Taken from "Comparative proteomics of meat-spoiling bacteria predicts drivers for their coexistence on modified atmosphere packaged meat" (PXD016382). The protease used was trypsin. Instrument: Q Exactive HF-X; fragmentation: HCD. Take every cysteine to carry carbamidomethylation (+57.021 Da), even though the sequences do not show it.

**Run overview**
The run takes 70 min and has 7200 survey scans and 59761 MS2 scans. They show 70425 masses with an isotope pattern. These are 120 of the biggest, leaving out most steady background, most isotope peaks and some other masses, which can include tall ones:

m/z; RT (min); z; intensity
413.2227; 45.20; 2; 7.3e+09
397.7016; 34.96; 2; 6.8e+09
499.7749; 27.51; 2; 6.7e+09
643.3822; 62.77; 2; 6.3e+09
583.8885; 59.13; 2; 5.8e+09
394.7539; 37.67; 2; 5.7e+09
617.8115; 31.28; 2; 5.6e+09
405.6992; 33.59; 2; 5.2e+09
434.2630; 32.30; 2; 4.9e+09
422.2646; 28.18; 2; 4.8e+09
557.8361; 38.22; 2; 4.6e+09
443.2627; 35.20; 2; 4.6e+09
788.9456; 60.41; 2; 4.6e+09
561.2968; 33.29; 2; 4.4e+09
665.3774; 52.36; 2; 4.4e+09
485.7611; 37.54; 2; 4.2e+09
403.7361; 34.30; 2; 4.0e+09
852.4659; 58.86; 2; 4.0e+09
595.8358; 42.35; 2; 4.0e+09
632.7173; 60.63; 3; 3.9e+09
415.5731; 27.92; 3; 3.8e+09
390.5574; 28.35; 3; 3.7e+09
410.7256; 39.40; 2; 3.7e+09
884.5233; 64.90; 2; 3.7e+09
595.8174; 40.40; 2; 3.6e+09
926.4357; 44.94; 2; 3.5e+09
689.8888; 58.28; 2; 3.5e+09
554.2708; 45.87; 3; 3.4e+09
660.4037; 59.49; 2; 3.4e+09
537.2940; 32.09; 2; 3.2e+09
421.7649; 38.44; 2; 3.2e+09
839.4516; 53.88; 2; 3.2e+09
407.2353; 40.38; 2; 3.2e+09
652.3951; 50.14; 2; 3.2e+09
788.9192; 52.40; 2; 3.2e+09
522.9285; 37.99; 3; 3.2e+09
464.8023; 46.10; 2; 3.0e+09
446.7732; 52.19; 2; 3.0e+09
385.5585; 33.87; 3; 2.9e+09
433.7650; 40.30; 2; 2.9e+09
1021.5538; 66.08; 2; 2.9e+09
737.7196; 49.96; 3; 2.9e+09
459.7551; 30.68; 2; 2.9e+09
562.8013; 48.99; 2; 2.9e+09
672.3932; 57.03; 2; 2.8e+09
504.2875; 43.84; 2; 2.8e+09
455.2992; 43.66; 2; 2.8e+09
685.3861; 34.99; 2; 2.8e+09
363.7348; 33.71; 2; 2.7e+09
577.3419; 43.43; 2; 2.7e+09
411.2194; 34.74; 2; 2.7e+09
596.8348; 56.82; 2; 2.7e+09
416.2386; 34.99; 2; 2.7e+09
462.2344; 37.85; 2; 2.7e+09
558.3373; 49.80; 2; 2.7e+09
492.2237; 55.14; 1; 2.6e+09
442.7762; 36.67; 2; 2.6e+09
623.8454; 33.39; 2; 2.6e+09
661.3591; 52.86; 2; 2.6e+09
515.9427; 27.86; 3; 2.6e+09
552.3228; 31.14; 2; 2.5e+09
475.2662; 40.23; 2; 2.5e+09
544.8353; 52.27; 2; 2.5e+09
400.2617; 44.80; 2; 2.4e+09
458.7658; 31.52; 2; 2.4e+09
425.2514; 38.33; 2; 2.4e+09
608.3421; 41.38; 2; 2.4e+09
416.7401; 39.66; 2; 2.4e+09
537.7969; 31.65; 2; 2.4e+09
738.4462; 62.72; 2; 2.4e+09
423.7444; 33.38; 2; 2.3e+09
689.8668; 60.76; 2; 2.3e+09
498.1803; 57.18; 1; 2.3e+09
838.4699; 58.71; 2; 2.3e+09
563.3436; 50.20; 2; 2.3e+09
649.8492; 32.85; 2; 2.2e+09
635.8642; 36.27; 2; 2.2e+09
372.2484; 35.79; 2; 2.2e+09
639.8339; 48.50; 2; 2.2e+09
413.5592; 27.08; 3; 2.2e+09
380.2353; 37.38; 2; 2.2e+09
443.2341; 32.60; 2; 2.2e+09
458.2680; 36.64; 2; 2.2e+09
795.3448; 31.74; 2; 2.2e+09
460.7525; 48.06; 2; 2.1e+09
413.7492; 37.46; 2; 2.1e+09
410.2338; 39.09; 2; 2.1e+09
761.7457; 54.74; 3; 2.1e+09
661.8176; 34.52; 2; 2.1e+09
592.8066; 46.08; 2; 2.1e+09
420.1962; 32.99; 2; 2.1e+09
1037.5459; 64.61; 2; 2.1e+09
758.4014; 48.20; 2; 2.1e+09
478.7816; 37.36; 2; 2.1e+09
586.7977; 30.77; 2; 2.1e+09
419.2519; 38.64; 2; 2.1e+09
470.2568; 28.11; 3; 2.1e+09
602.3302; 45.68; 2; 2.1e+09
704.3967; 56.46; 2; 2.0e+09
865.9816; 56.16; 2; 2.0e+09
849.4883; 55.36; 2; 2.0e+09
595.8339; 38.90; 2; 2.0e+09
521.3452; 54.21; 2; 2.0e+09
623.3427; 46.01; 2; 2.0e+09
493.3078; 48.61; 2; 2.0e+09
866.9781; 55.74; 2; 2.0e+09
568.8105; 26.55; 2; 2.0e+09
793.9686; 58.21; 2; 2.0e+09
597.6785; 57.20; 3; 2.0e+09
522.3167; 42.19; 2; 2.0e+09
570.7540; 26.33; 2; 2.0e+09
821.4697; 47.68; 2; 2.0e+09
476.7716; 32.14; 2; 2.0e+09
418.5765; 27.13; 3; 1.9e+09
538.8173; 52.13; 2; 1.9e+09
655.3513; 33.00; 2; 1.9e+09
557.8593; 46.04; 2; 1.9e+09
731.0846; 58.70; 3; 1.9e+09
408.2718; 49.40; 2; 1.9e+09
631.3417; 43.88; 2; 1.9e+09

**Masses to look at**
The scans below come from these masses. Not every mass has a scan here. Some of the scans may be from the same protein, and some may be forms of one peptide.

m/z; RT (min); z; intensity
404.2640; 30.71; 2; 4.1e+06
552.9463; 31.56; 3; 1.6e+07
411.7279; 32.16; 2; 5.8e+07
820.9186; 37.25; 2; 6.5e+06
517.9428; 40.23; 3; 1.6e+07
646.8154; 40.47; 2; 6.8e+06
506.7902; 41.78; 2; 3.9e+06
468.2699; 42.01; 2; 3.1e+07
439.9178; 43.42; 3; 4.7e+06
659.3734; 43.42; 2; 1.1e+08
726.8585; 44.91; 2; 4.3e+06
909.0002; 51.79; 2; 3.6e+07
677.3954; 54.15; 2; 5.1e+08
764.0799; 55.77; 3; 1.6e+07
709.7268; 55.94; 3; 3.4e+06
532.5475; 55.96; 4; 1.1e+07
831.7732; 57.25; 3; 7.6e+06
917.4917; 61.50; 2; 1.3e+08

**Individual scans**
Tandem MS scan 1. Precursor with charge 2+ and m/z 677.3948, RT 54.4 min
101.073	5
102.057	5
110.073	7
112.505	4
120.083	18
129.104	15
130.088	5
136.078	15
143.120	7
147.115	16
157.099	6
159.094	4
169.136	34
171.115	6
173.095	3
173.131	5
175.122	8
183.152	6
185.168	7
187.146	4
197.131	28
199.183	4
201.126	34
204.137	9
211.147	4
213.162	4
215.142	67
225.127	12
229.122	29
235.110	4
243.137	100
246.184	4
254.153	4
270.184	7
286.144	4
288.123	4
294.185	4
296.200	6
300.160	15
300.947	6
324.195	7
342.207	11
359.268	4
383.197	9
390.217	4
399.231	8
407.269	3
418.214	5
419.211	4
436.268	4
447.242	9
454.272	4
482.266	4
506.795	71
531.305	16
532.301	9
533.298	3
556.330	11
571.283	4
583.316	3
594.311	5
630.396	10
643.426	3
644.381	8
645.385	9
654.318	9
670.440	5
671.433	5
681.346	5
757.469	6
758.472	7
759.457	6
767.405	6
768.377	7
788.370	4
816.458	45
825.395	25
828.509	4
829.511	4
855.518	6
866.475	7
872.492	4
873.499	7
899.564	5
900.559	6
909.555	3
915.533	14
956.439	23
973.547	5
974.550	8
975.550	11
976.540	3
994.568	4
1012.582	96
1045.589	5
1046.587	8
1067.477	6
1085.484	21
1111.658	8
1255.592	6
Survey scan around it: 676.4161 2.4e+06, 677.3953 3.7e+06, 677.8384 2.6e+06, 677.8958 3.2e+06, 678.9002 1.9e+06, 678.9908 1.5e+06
Assignment: EIVPVGEVGDLVK 0.99
Fragment assignments: 243.137 [b_2] | 1012.582 [y_10] | 506.795 [y_10++] | 215.142 [a_2] | 816.458 [y_8] | 201.126 [int(EV-CO)] | 169.136 [int(VP-CO)] | 229.122 [int(EV)] | 197.131 [int(VP)] | 147.115 [y_1] | 129.104 [y_1-H2O] | 915.533 [y_9] | 225.127 [b_2-H2O] | 556.330 [y_11++] | 342.207 [b_3] | 630.396 [y_6] | 383.197 [int(PVGE)] | 1111.658 [y_11] | 185.168 [int(IV-CO)] | 324.195 [b_3-H2O] | 157.099 [int(VG)] | 296.200 [int(VPV)] | 130.088 [y_1-NH3] | 102.057 [a_1] | 213.162 [int(IV)] | 246.184 [y_2] | 359.268 [y_3] | 254.153 [int(PVG)] | 482.266 [int(PVGEV)] | 286.144 [int(VGE)] | 994.568 [y_10-H2O]

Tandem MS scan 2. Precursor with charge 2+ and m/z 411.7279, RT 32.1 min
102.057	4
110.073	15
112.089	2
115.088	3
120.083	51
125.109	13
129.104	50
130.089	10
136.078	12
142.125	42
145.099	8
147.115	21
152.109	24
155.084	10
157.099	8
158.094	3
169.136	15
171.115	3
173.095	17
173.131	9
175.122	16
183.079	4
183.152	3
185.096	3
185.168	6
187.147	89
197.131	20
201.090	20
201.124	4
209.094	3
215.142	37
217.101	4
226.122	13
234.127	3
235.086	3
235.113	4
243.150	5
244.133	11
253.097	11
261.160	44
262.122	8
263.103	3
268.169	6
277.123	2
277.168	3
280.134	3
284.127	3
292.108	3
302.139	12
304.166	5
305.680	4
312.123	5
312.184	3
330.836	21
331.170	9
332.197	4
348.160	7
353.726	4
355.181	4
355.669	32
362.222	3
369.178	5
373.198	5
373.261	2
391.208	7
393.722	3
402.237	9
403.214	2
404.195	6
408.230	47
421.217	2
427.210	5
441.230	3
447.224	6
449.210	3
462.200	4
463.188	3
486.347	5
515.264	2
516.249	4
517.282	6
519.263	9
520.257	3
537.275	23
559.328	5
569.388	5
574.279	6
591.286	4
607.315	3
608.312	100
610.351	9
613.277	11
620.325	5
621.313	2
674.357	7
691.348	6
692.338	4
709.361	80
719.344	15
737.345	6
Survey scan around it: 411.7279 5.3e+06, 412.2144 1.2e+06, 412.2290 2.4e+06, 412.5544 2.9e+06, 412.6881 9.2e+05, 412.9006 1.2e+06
Assignment: LTAEFNK 0.99
Fragment assignments: 608.312 [y_5] | 187.147 [a_2] | 709.361 [y_6] | 120.083 [immonium F] | 129.104 [y_1-H2O] | 408.230 [y_3] | 261.160 [y_2] | 215.142 [b_2] | 537.275 [y_4] | 147.115 [y_1] | 197.131 [b_2-H2O] | 201.090 [int(AE)] | 173.095 [int(TA)] | 302.139 [int(TAE)] | 244.133 [y_2-NH3] | 130.089 [y_1-NH3] | 155.084 [int(TA-H2O)] | 519.263 [y_4-H2O] | 262.122 [int(FN)] | 145.099 [int(TA-CO)] | 391.208 [y_3-NH3] | 348.160 [int(AEF)] | 691.348 [y_6-H2O] | 268.169 [b_3-H2O] | 243.150 [y_2-H2O] | 102.057 [immonium E] | 591.286 [y_5-NH3] | 355.181 [y_6++] | 692.338 [y_6-NH3] | 183.079 [int(AE-H2O)] | 449.210 [int(TAEF)] | 284.127 [int(TAE-H2O)] | 234.127 [int(FN-CO)] | 277.123 [int(EF)] | 403.214 [precursor-NH3++]

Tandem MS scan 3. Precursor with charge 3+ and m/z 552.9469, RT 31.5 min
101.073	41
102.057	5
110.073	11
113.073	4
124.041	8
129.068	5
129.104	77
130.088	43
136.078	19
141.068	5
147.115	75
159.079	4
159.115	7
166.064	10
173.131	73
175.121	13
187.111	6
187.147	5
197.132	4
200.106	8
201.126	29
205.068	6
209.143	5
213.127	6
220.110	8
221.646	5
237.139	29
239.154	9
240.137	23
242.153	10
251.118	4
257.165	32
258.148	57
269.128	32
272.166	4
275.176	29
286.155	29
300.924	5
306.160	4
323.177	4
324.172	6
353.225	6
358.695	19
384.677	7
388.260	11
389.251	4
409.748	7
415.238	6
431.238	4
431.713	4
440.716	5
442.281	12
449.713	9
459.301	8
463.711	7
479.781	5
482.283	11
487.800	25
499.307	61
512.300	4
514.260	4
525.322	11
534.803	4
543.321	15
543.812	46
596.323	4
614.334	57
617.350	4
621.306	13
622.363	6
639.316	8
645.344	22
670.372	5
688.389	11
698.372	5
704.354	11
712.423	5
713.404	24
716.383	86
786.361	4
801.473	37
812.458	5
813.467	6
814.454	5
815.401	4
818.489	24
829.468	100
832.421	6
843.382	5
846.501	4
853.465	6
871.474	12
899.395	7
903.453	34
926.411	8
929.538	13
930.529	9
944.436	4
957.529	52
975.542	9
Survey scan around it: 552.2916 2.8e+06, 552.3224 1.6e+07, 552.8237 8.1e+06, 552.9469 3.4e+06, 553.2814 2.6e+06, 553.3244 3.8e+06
Assignment: VHSVESM(+15.99)GTVDGPGIR 0.99
Fragment assignments: 499.307 [y_5] | 614.334 [y_6] | 237.139 [b_2] | 713.404 [y_7] | 621.306 [b_6-H2O] | 175.121 [y_1] | 871.474 [y_9] | 442.281 [y_4] | 110.073 [immonium H] | 482.283 [y_5-NH3] | 639.316 [b_6] | 926.411 [b_9-H2O] | 463.711 [b_9-H2O++] | 384.677 [b_7-H2O++] | 853.465 [y_9-H2O] | 324.172 [b_3] | 102.057 [immonium E] | 209.143 [a_2] | 221.646 [y_4++] | 843.382 [b_8] | 814.454 [y_8] | 786.361 [b_7] | 944.436 [b_9] | 306.160 [b_3-H2O] | 596.323 [y_6-H2O]
Likely co-fragmented peptide: ERPVYALQK (2+, m/z 552.32): 147.115 [y_1] | 275.176 [y_2] | 286.155 [b_2] | 388.260 [y_3] | 459.301 [y_4] | 622.363 [y_5] | 645.344 [b_5] | 716.383 [b_6] | 818.489 [y_7] | 829.468 [b_7] | 957.529 [b_8]

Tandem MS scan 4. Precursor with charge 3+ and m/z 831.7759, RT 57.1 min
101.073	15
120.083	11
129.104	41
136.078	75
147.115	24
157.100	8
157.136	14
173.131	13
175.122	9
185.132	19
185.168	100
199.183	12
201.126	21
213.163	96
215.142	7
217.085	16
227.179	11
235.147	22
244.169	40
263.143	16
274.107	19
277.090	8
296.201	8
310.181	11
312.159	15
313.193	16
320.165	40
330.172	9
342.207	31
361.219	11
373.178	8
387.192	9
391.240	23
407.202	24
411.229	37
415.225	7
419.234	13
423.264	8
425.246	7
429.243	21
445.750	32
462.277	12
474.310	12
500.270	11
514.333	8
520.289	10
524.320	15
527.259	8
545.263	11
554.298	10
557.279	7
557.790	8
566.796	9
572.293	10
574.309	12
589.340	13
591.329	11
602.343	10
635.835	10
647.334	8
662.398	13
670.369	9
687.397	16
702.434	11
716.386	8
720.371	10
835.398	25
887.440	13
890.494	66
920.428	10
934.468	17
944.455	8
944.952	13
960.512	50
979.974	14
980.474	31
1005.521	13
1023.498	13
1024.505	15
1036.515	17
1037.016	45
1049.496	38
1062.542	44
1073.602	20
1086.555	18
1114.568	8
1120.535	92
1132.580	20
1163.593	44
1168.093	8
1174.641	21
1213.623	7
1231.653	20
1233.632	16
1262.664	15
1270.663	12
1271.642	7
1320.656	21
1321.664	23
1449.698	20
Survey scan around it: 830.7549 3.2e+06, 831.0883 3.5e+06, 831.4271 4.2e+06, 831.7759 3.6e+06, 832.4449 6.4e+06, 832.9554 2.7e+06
Assignment: LAQFNIKDDSVVTGDPMSIAFPK 0.99
Fragment assignments: 890.494 [y_8] | 960.512 [y_18++] | 1062.542 [y_10] | 1163.593 [y_11] | 129.104 [y_1-H2O] | 244.169 [y_2] | 445.750 [y_8++] | 147.115 [y_1] | 391.240 [y_3] | 1231.653 [b_11] | 1132.580 [b_10] | 185.132 [b_2] | 274.107 [int(TGD)] | 313.193 [b_3] | 687.397 [b_6] | 1262.664 [y_12] | 101.073 [immonium Q] | 157.136 [a_2] | 1005.521 [y_9] | 419.234 [int(SIAF)] | 662.398 [y_6] | 574.309 [b_5] | 462.277 [y_4] | 120.083 [immonium F] | 670.369 [b_6-NH3] | 566.796 [b_10++] | 373.178 [int(VTGD)] | 1114.568 [b_10-H2O] | 716.386 [b_13++] | 647.334 [int(PMSIAF)] | 557.790 [b_10-H2O++] | 557.279 [b_5-NH3]
Likely co-fragmented peptide: VLEM(+15.99)TIEELDLSVR (2+, m/z 831.94): 175.122 [y_1] | 213.163 [b_2] | 342.207 [b_3] | 474.310 [y_4] | 589.340 [y_5] | 1073.602 [y_9]

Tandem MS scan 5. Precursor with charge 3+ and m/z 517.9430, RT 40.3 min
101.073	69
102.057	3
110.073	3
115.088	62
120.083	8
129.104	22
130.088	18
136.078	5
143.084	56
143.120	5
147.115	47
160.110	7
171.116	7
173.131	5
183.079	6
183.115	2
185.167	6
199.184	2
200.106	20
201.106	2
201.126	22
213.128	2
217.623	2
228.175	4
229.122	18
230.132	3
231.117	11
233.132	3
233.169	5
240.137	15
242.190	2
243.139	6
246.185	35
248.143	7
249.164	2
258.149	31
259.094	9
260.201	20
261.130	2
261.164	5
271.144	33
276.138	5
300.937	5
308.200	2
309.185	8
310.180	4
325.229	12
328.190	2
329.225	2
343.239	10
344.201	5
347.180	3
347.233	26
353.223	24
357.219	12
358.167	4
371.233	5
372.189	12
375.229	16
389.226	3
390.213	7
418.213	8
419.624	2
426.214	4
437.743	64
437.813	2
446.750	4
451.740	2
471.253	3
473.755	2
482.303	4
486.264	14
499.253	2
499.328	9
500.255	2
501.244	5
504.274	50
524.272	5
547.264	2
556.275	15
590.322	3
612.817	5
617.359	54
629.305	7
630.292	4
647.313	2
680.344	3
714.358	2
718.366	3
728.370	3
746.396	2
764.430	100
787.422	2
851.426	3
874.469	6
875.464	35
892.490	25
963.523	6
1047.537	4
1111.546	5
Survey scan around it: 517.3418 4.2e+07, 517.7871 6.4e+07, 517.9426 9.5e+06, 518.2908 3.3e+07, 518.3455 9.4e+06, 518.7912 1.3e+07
Assignment: VEVLPYHTM(+15.99)GVYK 0.90
Fragment assignments: 147.115 [y_1] | 129.104 [y_1-H2O] | 201.126 [a_2] | 229.122 [b_2] | 130.088 [y_1-NH3] | 556.275 [y_9++] | 1111.546 [y_9] | 136.078 [immonium Y] | 524.272 [y_9-CH4SO++] | 612.817 [y_10++] | 426.214 [y_7++] | 1047.537 [y_9-CH4SO] | 310.180 [y_2] | 851.426 [y_7] | 102.057 [immonium E] | 110.073 [immonium H] | 718.366 [y_12-NH3++] | 714.358 [y_6] | 328.190 [b_3] | 547.264 [y_9-H2O++] | 787.422 [y_7-CH4SO]
Likely co-fragmented peptide: AAQFIEEVK (2+, m/z 517.79): 143.084 [b_2] | 246.185 [y_2] | 271.144 [b_3] | 375.229 [y_3] | 418.213 [b_4] | 504.274 [y_4] | 617.359 [y_5] | 764.430 [y_6] | 892.490 [y_7] | 963.523 [y_8]

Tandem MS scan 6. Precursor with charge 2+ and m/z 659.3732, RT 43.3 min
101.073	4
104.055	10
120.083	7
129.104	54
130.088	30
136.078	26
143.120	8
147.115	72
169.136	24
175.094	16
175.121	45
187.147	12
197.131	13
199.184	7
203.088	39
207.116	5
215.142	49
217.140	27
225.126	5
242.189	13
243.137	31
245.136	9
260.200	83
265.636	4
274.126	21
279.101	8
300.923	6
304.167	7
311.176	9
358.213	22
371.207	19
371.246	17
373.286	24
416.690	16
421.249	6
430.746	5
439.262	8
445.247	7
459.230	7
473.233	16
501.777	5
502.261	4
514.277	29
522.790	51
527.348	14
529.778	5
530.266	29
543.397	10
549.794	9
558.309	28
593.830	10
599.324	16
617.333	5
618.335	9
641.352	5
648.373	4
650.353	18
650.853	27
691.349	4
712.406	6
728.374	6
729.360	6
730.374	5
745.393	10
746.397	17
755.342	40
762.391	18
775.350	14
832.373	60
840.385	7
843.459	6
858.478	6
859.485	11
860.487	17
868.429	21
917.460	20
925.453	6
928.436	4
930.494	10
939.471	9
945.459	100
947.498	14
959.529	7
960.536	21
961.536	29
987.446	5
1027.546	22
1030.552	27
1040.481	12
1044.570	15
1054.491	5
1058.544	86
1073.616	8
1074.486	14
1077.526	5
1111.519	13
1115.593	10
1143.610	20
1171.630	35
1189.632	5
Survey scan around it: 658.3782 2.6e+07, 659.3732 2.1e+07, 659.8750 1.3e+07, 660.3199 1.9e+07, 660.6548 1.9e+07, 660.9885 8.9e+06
Assignment: RVDMSGEGIILK 0.99
Fragment assignments: 945.459 [b_9] | 1058.544 [b_10] | 260.200 [y_2] | 147.115 [y_1] | 832.373 [b_8] | 129.104 [y_1-H2O] | 1171.630 [b_11] | 130.088 [y_1-NH3] | 650.853 [precursor-NH3++] | 1030.552 [a_10] | 373.286 [y_3] | 917.460 [a_9] | 371.207 [b_3] | 473.233 [b_9++] | 416.690 [b_8++] | 775.350 [b_7] | 242.189 [y_2-H2O] | 104.055 [immonium M] | 543.397 [y_5] | 529.778 [b_10++] | 928.436 [b_9-NH3]
Likely co-fragmented peptide: EIITLQENAGVK (2+, m/z 657.87): 243.137 [b_2] | 617.333 [y_6] | 745.393 [y_7] | 858.478 [y_8] | 959.529 [y_9]

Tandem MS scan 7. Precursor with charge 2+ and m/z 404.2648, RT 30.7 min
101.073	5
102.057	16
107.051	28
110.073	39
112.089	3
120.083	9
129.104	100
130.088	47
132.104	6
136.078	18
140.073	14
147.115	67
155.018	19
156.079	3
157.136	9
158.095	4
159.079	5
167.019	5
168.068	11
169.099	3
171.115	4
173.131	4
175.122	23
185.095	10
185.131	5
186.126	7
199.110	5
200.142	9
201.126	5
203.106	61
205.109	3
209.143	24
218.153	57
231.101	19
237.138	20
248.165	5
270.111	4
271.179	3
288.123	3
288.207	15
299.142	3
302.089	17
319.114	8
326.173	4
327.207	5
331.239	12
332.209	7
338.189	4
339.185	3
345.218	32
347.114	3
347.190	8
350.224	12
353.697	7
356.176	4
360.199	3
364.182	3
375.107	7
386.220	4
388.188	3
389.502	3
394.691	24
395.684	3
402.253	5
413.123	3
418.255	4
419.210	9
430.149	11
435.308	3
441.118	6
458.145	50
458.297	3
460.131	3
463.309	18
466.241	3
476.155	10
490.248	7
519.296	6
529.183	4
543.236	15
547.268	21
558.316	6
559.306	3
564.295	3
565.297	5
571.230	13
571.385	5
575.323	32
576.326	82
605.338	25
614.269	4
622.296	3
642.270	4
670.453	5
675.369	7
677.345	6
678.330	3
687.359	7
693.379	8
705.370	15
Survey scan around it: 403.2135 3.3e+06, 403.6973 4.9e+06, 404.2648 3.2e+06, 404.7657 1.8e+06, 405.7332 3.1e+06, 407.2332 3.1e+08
Assignment: HVLIPTK 0.99
Fragment assignments: 129.104 [y_1-H2O] | 147.115 [y_1] | 130.088 [y_1-NH3] | 110.073 [immonium H] | 345.218 [y_3] | 209.143 [a_2] | 237.138 [b_2] | 463.309 [b_4] | 350.224 [b_3] | 332.209 [b_3-H2O] | 571.385 [y_5] | 327.207 [y_3-H2O] | 248.165 [y_2] | 670.453 [y_6] | 458.297 [y_4]

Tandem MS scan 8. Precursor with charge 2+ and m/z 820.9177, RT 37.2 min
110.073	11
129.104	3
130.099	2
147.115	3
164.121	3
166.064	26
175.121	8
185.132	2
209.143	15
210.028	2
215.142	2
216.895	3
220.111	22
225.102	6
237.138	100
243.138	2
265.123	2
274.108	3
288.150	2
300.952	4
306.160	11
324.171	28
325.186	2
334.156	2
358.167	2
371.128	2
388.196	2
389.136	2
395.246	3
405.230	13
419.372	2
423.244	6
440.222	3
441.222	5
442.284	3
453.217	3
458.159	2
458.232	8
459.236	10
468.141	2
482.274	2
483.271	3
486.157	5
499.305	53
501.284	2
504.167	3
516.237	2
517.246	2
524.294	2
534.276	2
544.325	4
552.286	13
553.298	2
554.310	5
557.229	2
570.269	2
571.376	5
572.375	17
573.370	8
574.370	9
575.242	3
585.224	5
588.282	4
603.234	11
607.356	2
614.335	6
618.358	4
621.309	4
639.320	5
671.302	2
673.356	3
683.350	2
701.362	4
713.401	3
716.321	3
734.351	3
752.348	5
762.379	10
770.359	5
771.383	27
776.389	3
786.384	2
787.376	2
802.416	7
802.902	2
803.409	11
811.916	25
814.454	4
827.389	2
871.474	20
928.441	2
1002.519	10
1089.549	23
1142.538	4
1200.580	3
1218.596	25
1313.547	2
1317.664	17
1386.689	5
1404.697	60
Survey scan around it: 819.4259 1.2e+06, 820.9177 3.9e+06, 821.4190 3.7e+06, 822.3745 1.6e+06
Compared with scan 3, the neutral mass is about 16.00 Da lighter. The peaks in common include that scan's b_6, y_1, y_4, y_5, y_6, y_7, y_8 and y_9. Shifted by that mass: scan 3's b_7 to 770.359, b_8 to 827.389, b_9 to 928.441.
Assignment: VHSVESMGTVDGPGIR 0.99
Fragment assignments: 237.138 [b_2] | 1404.697 [y_14] | 499.305 [y_5] | 324.171 [b_3] | 771.383 [y_15++] | 811.916 [precursor-H2O++] | 1218.596 [y_12] | 1089.549 [y_11] | 871.474 [y_9] | 1317.664 [y_13] | 209.143 [a_2] | 405.230 [b_4-H2O] | 552.286 [b_5] | 110.073 [immonium H] | 306.160 [b_3-H2O] | 1002.519 [y_10] | 762.379 [y_15-H2O++] | 175.121 [y_1] | 225.102 [int(HS)] | 614.335 [y_6] | 423.244 [b_4] | 1386.689 [y_14-H2O] | 639.320 [b_6] | 752.348 [b_7-H2O] | 770.359 [b_7] | 1142.538 [b_11] | 621.309 [b_6-H2O] | 814.454 [y_8] | 1200.580 [y_12-H2O] | 442.284 [y_4] | 395.246 [a_4] | 713.401 [y_7] | 453.217 [int(HSVE)] | 482.274 [y_5-NH3] | 534.276 [b_5-H2O] | 928.441 [b_9] | 827.389 [b_8] | 524.294 [a_5]

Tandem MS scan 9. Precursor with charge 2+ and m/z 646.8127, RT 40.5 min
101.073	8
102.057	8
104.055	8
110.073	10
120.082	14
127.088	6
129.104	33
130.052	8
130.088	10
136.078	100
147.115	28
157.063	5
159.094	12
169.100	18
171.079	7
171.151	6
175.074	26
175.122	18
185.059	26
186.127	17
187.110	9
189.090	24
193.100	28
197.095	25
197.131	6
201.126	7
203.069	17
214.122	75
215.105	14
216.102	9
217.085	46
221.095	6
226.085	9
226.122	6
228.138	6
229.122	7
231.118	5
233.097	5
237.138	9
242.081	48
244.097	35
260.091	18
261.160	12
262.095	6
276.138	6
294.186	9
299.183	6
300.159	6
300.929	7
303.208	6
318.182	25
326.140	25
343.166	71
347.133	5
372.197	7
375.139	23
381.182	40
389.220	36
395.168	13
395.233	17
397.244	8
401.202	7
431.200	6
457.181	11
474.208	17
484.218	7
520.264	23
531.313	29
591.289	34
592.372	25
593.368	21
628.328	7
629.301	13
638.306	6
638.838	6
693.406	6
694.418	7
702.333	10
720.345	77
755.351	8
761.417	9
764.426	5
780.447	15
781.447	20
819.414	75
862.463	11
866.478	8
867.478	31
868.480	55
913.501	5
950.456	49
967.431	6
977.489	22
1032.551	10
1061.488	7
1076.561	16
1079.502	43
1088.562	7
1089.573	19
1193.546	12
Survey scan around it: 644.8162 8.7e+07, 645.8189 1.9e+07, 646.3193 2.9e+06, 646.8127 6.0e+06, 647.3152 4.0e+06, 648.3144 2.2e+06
Assignment: VNEMVEAMAGNK 0.99
Fragment assignments: 720.345 [y_7] | 214.122 [b_2] | 819.414 [y_8] | 343.166 [b_3] | 950.456 [y_9] | 1079.502 [y_10] | 389.220 [y_4] | 129.104 [y_1-H2O] | 147.115 [y_1] | 197.095 [b_2-NH3] | 318.182 [y_3] | 326.140 [b_3-NH3] | 520.264 [y_5] | 375.139 [int(NEM)] | 474.208 [b_4] | 186.127 [a_2] | 261.160 [y_2] | 1193.546 [y_11] | 457.181 [b_4-NH3] | 130.088 [y_1-NH3] | 702.333 [y_7-H2O] | 755.351 [b_7-H2O] | 102.057 [immonium E] | 104.055 [immonium M] | 401.202 [y_8-H2O++] | 372.197 [y_4-NH3] | 1061.488 [y_10-H2O] | 300.159 [int(VEA)] | 431.200 [int(MVEA)]

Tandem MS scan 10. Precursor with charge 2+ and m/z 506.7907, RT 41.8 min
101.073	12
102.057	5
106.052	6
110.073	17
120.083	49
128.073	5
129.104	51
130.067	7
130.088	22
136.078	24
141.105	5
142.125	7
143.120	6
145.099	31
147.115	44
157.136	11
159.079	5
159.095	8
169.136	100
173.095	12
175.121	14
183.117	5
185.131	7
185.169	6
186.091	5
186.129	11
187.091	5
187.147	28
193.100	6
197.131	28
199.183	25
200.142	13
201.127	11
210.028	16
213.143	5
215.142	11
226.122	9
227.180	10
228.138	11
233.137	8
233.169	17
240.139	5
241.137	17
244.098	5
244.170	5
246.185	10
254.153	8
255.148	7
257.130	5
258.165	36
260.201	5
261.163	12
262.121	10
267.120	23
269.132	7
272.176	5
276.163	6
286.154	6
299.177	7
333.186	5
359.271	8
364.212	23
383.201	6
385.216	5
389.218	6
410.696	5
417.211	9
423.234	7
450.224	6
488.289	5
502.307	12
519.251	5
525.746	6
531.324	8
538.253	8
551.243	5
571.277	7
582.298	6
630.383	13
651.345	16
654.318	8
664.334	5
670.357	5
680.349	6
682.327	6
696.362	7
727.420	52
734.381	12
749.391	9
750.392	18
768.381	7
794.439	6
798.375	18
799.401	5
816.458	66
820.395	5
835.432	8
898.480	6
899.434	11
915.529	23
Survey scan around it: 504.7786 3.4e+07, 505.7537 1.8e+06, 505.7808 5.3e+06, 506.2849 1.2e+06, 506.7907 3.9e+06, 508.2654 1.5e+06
Against scan 1, the neutral mass is about 341.21 Da lighter. Recurring here: that scan's y_1, y_2, y_3, y_8 and y_9.
Assignment: PVGEVGDLVK 0.90
Fragment assignments: 169.136 [a_2] | 816.458 [y_8] | 129.104 [y_1-H2O] | 147.115 [y_1] | 197.131 [b_2] | 915.529 [y_9] | 130.088 [y_1-NH3] | 246.185 [y_2] | 749.391 [b_8-H2O] | 531.324 [y_5] | 359.271 [y_3] | 254.153 [b_3] | 654.318 [b_7] | 383.201 [b_4] | 102.057 [immonium E] | 385.216 [int(VGEV)]

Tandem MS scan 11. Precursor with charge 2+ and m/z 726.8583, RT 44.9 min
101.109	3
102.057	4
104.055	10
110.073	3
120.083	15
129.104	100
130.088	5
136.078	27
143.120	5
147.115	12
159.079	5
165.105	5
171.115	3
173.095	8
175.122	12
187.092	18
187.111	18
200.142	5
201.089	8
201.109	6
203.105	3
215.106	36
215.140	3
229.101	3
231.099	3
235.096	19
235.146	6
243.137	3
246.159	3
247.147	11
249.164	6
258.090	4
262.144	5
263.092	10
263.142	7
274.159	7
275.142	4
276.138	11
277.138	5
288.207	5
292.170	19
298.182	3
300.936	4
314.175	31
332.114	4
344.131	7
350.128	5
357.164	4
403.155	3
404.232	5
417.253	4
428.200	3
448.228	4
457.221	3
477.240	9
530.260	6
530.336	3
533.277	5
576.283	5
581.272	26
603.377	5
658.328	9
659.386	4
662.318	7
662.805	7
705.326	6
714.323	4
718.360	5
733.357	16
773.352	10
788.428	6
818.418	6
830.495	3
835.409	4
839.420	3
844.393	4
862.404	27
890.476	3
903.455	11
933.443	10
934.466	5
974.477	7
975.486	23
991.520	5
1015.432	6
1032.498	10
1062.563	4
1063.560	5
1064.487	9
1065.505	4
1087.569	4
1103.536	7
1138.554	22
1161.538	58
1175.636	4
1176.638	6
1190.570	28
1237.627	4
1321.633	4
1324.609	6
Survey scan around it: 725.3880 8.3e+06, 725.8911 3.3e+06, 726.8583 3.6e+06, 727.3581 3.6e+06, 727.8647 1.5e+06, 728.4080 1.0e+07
Assignment: KYPMDIEQWDK 0.99
Fragment assignments: 129.104 [y_1-H2O] | 1161.538 [y_9] | 136.078 [immonium Y] | 581.272 [y_9++] | 292.170 [b_2] | 147.115 [y_1] | 933.443 [y_7] | 104.055 [immonium M] | 1064.487 [y_8] | 662.805 [y_10++] | 344.131 [int(PMD)] | 274.159 [b_2-H2O] | 705.326 [y_5] | 1324.609 [y_10] | 818.418 [y_6] | 130.088 [y_1-NH3] | 576.283 [y_4] | 262.144 [y_2] | 275.142 [b_2-NH3] | 102.057 [immonium E] | 448.228 [y_3] | 714.323 [int(PMDIEQ)] | 101.109 [a_1] | 457.221 [int(PMDI)]
Likely co-fragmented peptide: MMSAEDEEIELR (2+, m/z 726.83): 175.122 [y_1] | 263.092 [b_2] | 288.207 [y_2] | 350.128 [b_3] | 417.253 [y_3] | 530.336 [y_4] | 659.386 [y_5] | 788.428 [y_6] | 903.455 [y_7] | 1032.498 [y_8] | 1103.536 [y_9] | 1190.570 [y_10]

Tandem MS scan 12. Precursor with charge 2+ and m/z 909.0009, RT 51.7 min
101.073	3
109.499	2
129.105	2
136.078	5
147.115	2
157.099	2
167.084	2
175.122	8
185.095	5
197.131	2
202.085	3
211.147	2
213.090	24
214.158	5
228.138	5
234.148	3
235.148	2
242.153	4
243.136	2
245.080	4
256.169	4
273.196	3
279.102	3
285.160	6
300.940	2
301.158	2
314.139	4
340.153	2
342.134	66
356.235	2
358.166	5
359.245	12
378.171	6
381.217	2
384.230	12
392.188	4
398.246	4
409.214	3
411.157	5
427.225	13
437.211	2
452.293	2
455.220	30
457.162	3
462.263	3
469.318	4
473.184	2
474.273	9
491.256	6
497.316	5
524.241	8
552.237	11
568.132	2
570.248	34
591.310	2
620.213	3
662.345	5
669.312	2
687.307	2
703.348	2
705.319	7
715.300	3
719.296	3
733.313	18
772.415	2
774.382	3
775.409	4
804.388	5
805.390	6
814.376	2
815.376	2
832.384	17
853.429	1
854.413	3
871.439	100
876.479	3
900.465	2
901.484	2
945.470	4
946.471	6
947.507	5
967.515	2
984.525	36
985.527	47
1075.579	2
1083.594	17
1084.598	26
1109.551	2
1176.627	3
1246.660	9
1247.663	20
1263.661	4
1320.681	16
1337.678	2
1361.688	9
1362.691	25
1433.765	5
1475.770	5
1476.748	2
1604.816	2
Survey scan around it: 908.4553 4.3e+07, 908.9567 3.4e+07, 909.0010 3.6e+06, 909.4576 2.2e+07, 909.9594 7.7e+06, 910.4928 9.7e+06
Assignment: VGVQIGSTQATLAEDLSK 0.90
Fragment assignments: 1320.681 [y_13] | 384.230 [b_4] | 1433.765 [y_14] | 662.345 [y_6] | 497.316 [b_5] | 256.169 [b_3] | 469.318 [a_5] | 1263.661 [y_12] | 1176.627 [y_11] | 876.479 [y_8] | 462.263 [y_4] | 101.073 [immonium Q] | 234.148 [y_2] | 591.310 [y_5] | 129.105 [a_2] | 1075.579 [y_10] | 772.415 [y_15-H2O++] | 157.099 [b_2] | 147.115 [y_1] | 356.235 [a_4]

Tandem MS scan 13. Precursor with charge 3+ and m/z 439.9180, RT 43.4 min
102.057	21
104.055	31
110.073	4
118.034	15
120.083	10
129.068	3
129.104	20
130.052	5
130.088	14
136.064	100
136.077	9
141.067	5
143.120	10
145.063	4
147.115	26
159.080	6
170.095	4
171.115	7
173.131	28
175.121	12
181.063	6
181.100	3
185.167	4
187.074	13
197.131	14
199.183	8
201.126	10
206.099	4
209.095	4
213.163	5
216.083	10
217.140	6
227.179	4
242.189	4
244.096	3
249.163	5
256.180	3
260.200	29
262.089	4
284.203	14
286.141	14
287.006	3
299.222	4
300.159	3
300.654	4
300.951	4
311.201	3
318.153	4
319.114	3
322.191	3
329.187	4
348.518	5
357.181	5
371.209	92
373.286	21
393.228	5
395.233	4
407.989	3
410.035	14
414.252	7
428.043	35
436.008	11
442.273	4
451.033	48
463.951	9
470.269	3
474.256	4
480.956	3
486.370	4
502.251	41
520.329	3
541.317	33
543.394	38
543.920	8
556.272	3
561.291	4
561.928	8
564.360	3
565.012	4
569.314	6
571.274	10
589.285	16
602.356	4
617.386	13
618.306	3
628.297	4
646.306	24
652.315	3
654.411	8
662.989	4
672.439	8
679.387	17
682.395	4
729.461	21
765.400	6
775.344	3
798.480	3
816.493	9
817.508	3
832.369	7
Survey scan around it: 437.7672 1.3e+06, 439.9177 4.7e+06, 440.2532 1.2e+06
Same neutral mass as scan 6, at another charge and at about the same time. Recurring here: that scan's b_3, b_7, b_8, y_1, y_2, y_3 and y_5.
Assignment: RVDMSGEGIILK 0.99
Fragment assignments: 371.209 [b_3] | 502.251 [b_4] | 543.394 [y_5] | 104.055 [immonium M] | 260.200 [y_2] | 147.115 [y_1] | 646.306 [b_6] | 373.286 [y_3] | 729.461 [y_7] | 102.057 [immonium E] | 129.104 [y_1-H2O] | 589.285 [b_5] | 284.203 [int(GII)] | 130.088 [y_1-NH3] | 286.141 [b_5-H2O++] | 120.083 [b_2-NH3++] | 571.274 [b_5-H2O] | 816.493 [y_8] | 672.439 [y_6] | 832.369 [b_8] | 357.181 [int(GEGI)] | 561.291 [a_5] | 474.256 [a_4] | 242.189 [y_2-H2O] | 486.370 [y_4] | 628.297 [b_6-H2O] | 300.159 [int(EGI)] | 798.480 [y_8-H2O] | 775.344 [b_7] | 256.180 [b_2] | 244.096 [int(GEG)]

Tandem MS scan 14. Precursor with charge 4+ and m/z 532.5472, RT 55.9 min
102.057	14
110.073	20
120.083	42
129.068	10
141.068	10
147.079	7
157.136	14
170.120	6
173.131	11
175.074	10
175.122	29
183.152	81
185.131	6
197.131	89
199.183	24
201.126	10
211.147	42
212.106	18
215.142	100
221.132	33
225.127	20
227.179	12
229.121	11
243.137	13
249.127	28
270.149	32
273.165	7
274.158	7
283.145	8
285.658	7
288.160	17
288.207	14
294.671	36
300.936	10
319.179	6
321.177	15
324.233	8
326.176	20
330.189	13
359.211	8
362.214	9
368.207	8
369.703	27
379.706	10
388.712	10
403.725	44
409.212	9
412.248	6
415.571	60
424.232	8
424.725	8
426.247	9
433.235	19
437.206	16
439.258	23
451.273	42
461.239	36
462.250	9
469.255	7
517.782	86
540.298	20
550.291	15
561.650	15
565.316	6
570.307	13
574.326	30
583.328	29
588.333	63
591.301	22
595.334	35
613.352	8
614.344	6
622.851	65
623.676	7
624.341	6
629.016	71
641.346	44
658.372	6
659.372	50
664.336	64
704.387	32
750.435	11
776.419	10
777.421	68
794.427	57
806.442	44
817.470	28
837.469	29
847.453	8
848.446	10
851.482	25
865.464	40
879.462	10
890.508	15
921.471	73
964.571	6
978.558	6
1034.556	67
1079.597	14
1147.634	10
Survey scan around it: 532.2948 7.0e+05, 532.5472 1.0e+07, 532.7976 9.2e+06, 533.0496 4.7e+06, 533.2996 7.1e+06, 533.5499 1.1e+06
Assignment: ELTTRPNAPILDFAHYLR 0.99
Fragment assignments: 215.142 [a_2] | 517.782 [y_8++] | 183.152 [int(PI-CO)] | 921.471 [y_7] | 629.016 [y_16+++] | 1034.556 [y_8] | 622.851 [y_10++] | 588.333 [y_4] | 415.571 [y_10+++] | 794.427 [b_7-H2O] | 659.372 [y_5] | 806.442 [y_6] | 403.725 [y_6++] | 211.147 [int(PI)] | 451.273 [y_3] | 120.083 [immonium F] | 865.464 [b_8-H2O] | 294.671 [y_4++] | 461.239 [y_7++] | 595.334 [y_15+++] | 574.326 [y_9++] | 175.122 [y_1] | 583.328 [b_5-H2O] | 199.183 [int(IL-CO)] | 439.258 [int(PILD)] | 326.176 [b_3-H2O] | 225.127 [b_2-H2O] | 110.073 [immonium H] | 433.235 [b_8-H2O++] | 212.106 [int(PN)] | 561.650 [y_14+++] | 288.207 [y_2] | 102.057 [a_1] | 330.189 [y_5++] | 243.137 [b_2] | 227.179 [int(IL)] | 229.121 [int(LD)] | 1147.634 [y_9] | 201.126 [int(LD-CO)] | 368.207 [int(RPN)] | 283.145 [int(PNA)] | 324.233 [int(PIL)] | 359.211 [int(TTR)] | 469.255 [int(TRPN)] | 614.344 [y_10-NH3++] | 565.316 [y_9-H2O++] | 658.372 [y_11++]
Likely co-fragmented peptide: SSIINLMMR (2+, m/z 532.79): 175.074 [b_2] | 288.160 [b_3] | 437.206 [y_3] | 550.291 [y_4] | 664.336 [y_5] | 777.421 [y_6] | 890.508 [y_7]

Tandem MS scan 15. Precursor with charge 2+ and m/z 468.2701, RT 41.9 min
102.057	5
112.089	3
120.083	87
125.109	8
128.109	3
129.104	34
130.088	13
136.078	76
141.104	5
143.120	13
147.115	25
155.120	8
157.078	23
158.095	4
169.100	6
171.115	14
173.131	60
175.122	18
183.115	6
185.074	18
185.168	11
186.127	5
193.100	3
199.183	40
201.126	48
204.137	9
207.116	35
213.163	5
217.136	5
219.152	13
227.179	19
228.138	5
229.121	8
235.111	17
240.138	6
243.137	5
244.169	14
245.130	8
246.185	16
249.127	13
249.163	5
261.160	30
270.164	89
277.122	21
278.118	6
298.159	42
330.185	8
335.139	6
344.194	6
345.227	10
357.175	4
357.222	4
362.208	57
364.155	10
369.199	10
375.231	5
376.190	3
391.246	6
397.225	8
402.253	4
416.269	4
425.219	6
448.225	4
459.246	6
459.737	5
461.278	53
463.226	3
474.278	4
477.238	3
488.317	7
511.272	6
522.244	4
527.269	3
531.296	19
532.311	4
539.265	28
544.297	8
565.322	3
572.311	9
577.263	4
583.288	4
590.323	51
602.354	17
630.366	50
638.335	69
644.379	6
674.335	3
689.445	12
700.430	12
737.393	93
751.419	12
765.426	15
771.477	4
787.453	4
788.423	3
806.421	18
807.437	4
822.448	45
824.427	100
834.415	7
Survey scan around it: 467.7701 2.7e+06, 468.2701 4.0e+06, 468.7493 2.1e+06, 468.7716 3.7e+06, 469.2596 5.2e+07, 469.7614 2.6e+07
Assignment: LGYNLEVK 0.90
Fragment assignments: 136.078 [immonium Y] | 822.448 [y_7] | 129.104 [y_1-H2O] | 147.115 [y_1] | 602.354 [y_5] | 246.185 [y_2] | 765.426 [y_6] | 171.115 [b_2] | 130.088 [y_1-NH3] | 143.120 [a_2] | 488.317 [y_4] | 375.231 [y_3] | 102.057 [immonium E] | 357.222 [y_3-H2O] | 448.225 [b_4]
Likely co-fragmented peptide: LSFEVTGGK (2+, m/z 469.26): 201.126 [b_2] | 204.137 [y_2] | 261.160 [y_3] | 362.208 [y_4] | 461.278 [y_5] | 590.323 [y_6] | 737.393 [y_7] | 824.427 [y_8]

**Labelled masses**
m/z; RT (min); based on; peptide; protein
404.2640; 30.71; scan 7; HVLIPTK; pflA
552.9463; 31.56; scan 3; VHSVESM(+15.99)GTVDGPGIR; pflA
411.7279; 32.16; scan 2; LTAEFNK; ABC transporter substrate-binding protein (A0A291KJL6)
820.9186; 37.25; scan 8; VHSVESMGTVDGPGIR; pflA
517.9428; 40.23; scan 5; VEVLPYHTM(+15.99)GVYK; pflA
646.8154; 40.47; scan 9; VNEMVEAMAGNK; ABC transporter substrate-binding protein (A0A291KJL6)
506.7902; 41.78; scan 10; PVGEVGDLVK; DUF2187 domain-containing protein (A0A1D2K490)
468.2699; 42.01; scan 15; LGYNLEVK; ABC transporter substrate-binding protein (A0A291KJL6)
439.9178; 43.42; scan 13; RVDMSGEGIILK; DUF2187 domain-containing protein (A0A1D2K490)
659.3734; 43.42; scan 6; RVDMSGEGIILK; DUF2187 domain-containing protein (A0A1D2K490)
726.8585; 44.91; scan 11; KYPMDIEQWDK; ABC transporter substrate-binding protein (A0A291KJL6)
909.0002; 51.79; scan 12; VGVQIGSTQATLAEDLSK; ABC transporter substrate-binding protein (A0A291KJL6)
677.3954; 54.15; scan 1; EIVPVGEVGDLVK; DUF2187 domain-containing protein (A0A1D2K490)
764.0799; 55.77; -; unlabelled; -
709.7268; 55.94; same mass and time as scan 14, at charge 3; ELTTRPNAPILDFAHYLR; pflA
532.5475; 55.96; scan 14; ELTTRPNAPILDFAHYLR; pflA
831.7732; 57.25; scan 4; LAQFNIKDDSVVTGDPMSIAFPK; ABC transporter substrate-binding protein (A0A291KJL6)
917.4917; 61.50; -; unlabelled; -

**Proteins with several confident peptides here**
- Scans 1, 6, 10 and 13: 3 peptides of DUF2187 domain-containing protein (BTBSAS_40124, A0A1D2K490). These scans cover residues 6-18 and 21-32 of its 70 residues.
- Scans 2, 4, 9, 11, 12 and 15: 6 peptides of ABC transporter substrate-binding protein (CNY62_03430, A0A291KJL6). These scans cover residues 75-82, 147-187, 208-230 and 234-240 of its 264 residues.
- Scans 3, 5, 7, 8 and 14: 4 peptides of Pyruvate formate-lyase-activating enzyme (pflA, A0A1D2L398). These scans cover residues 9-24, 147-164, 174-180 and 203-215 of its 249 residues.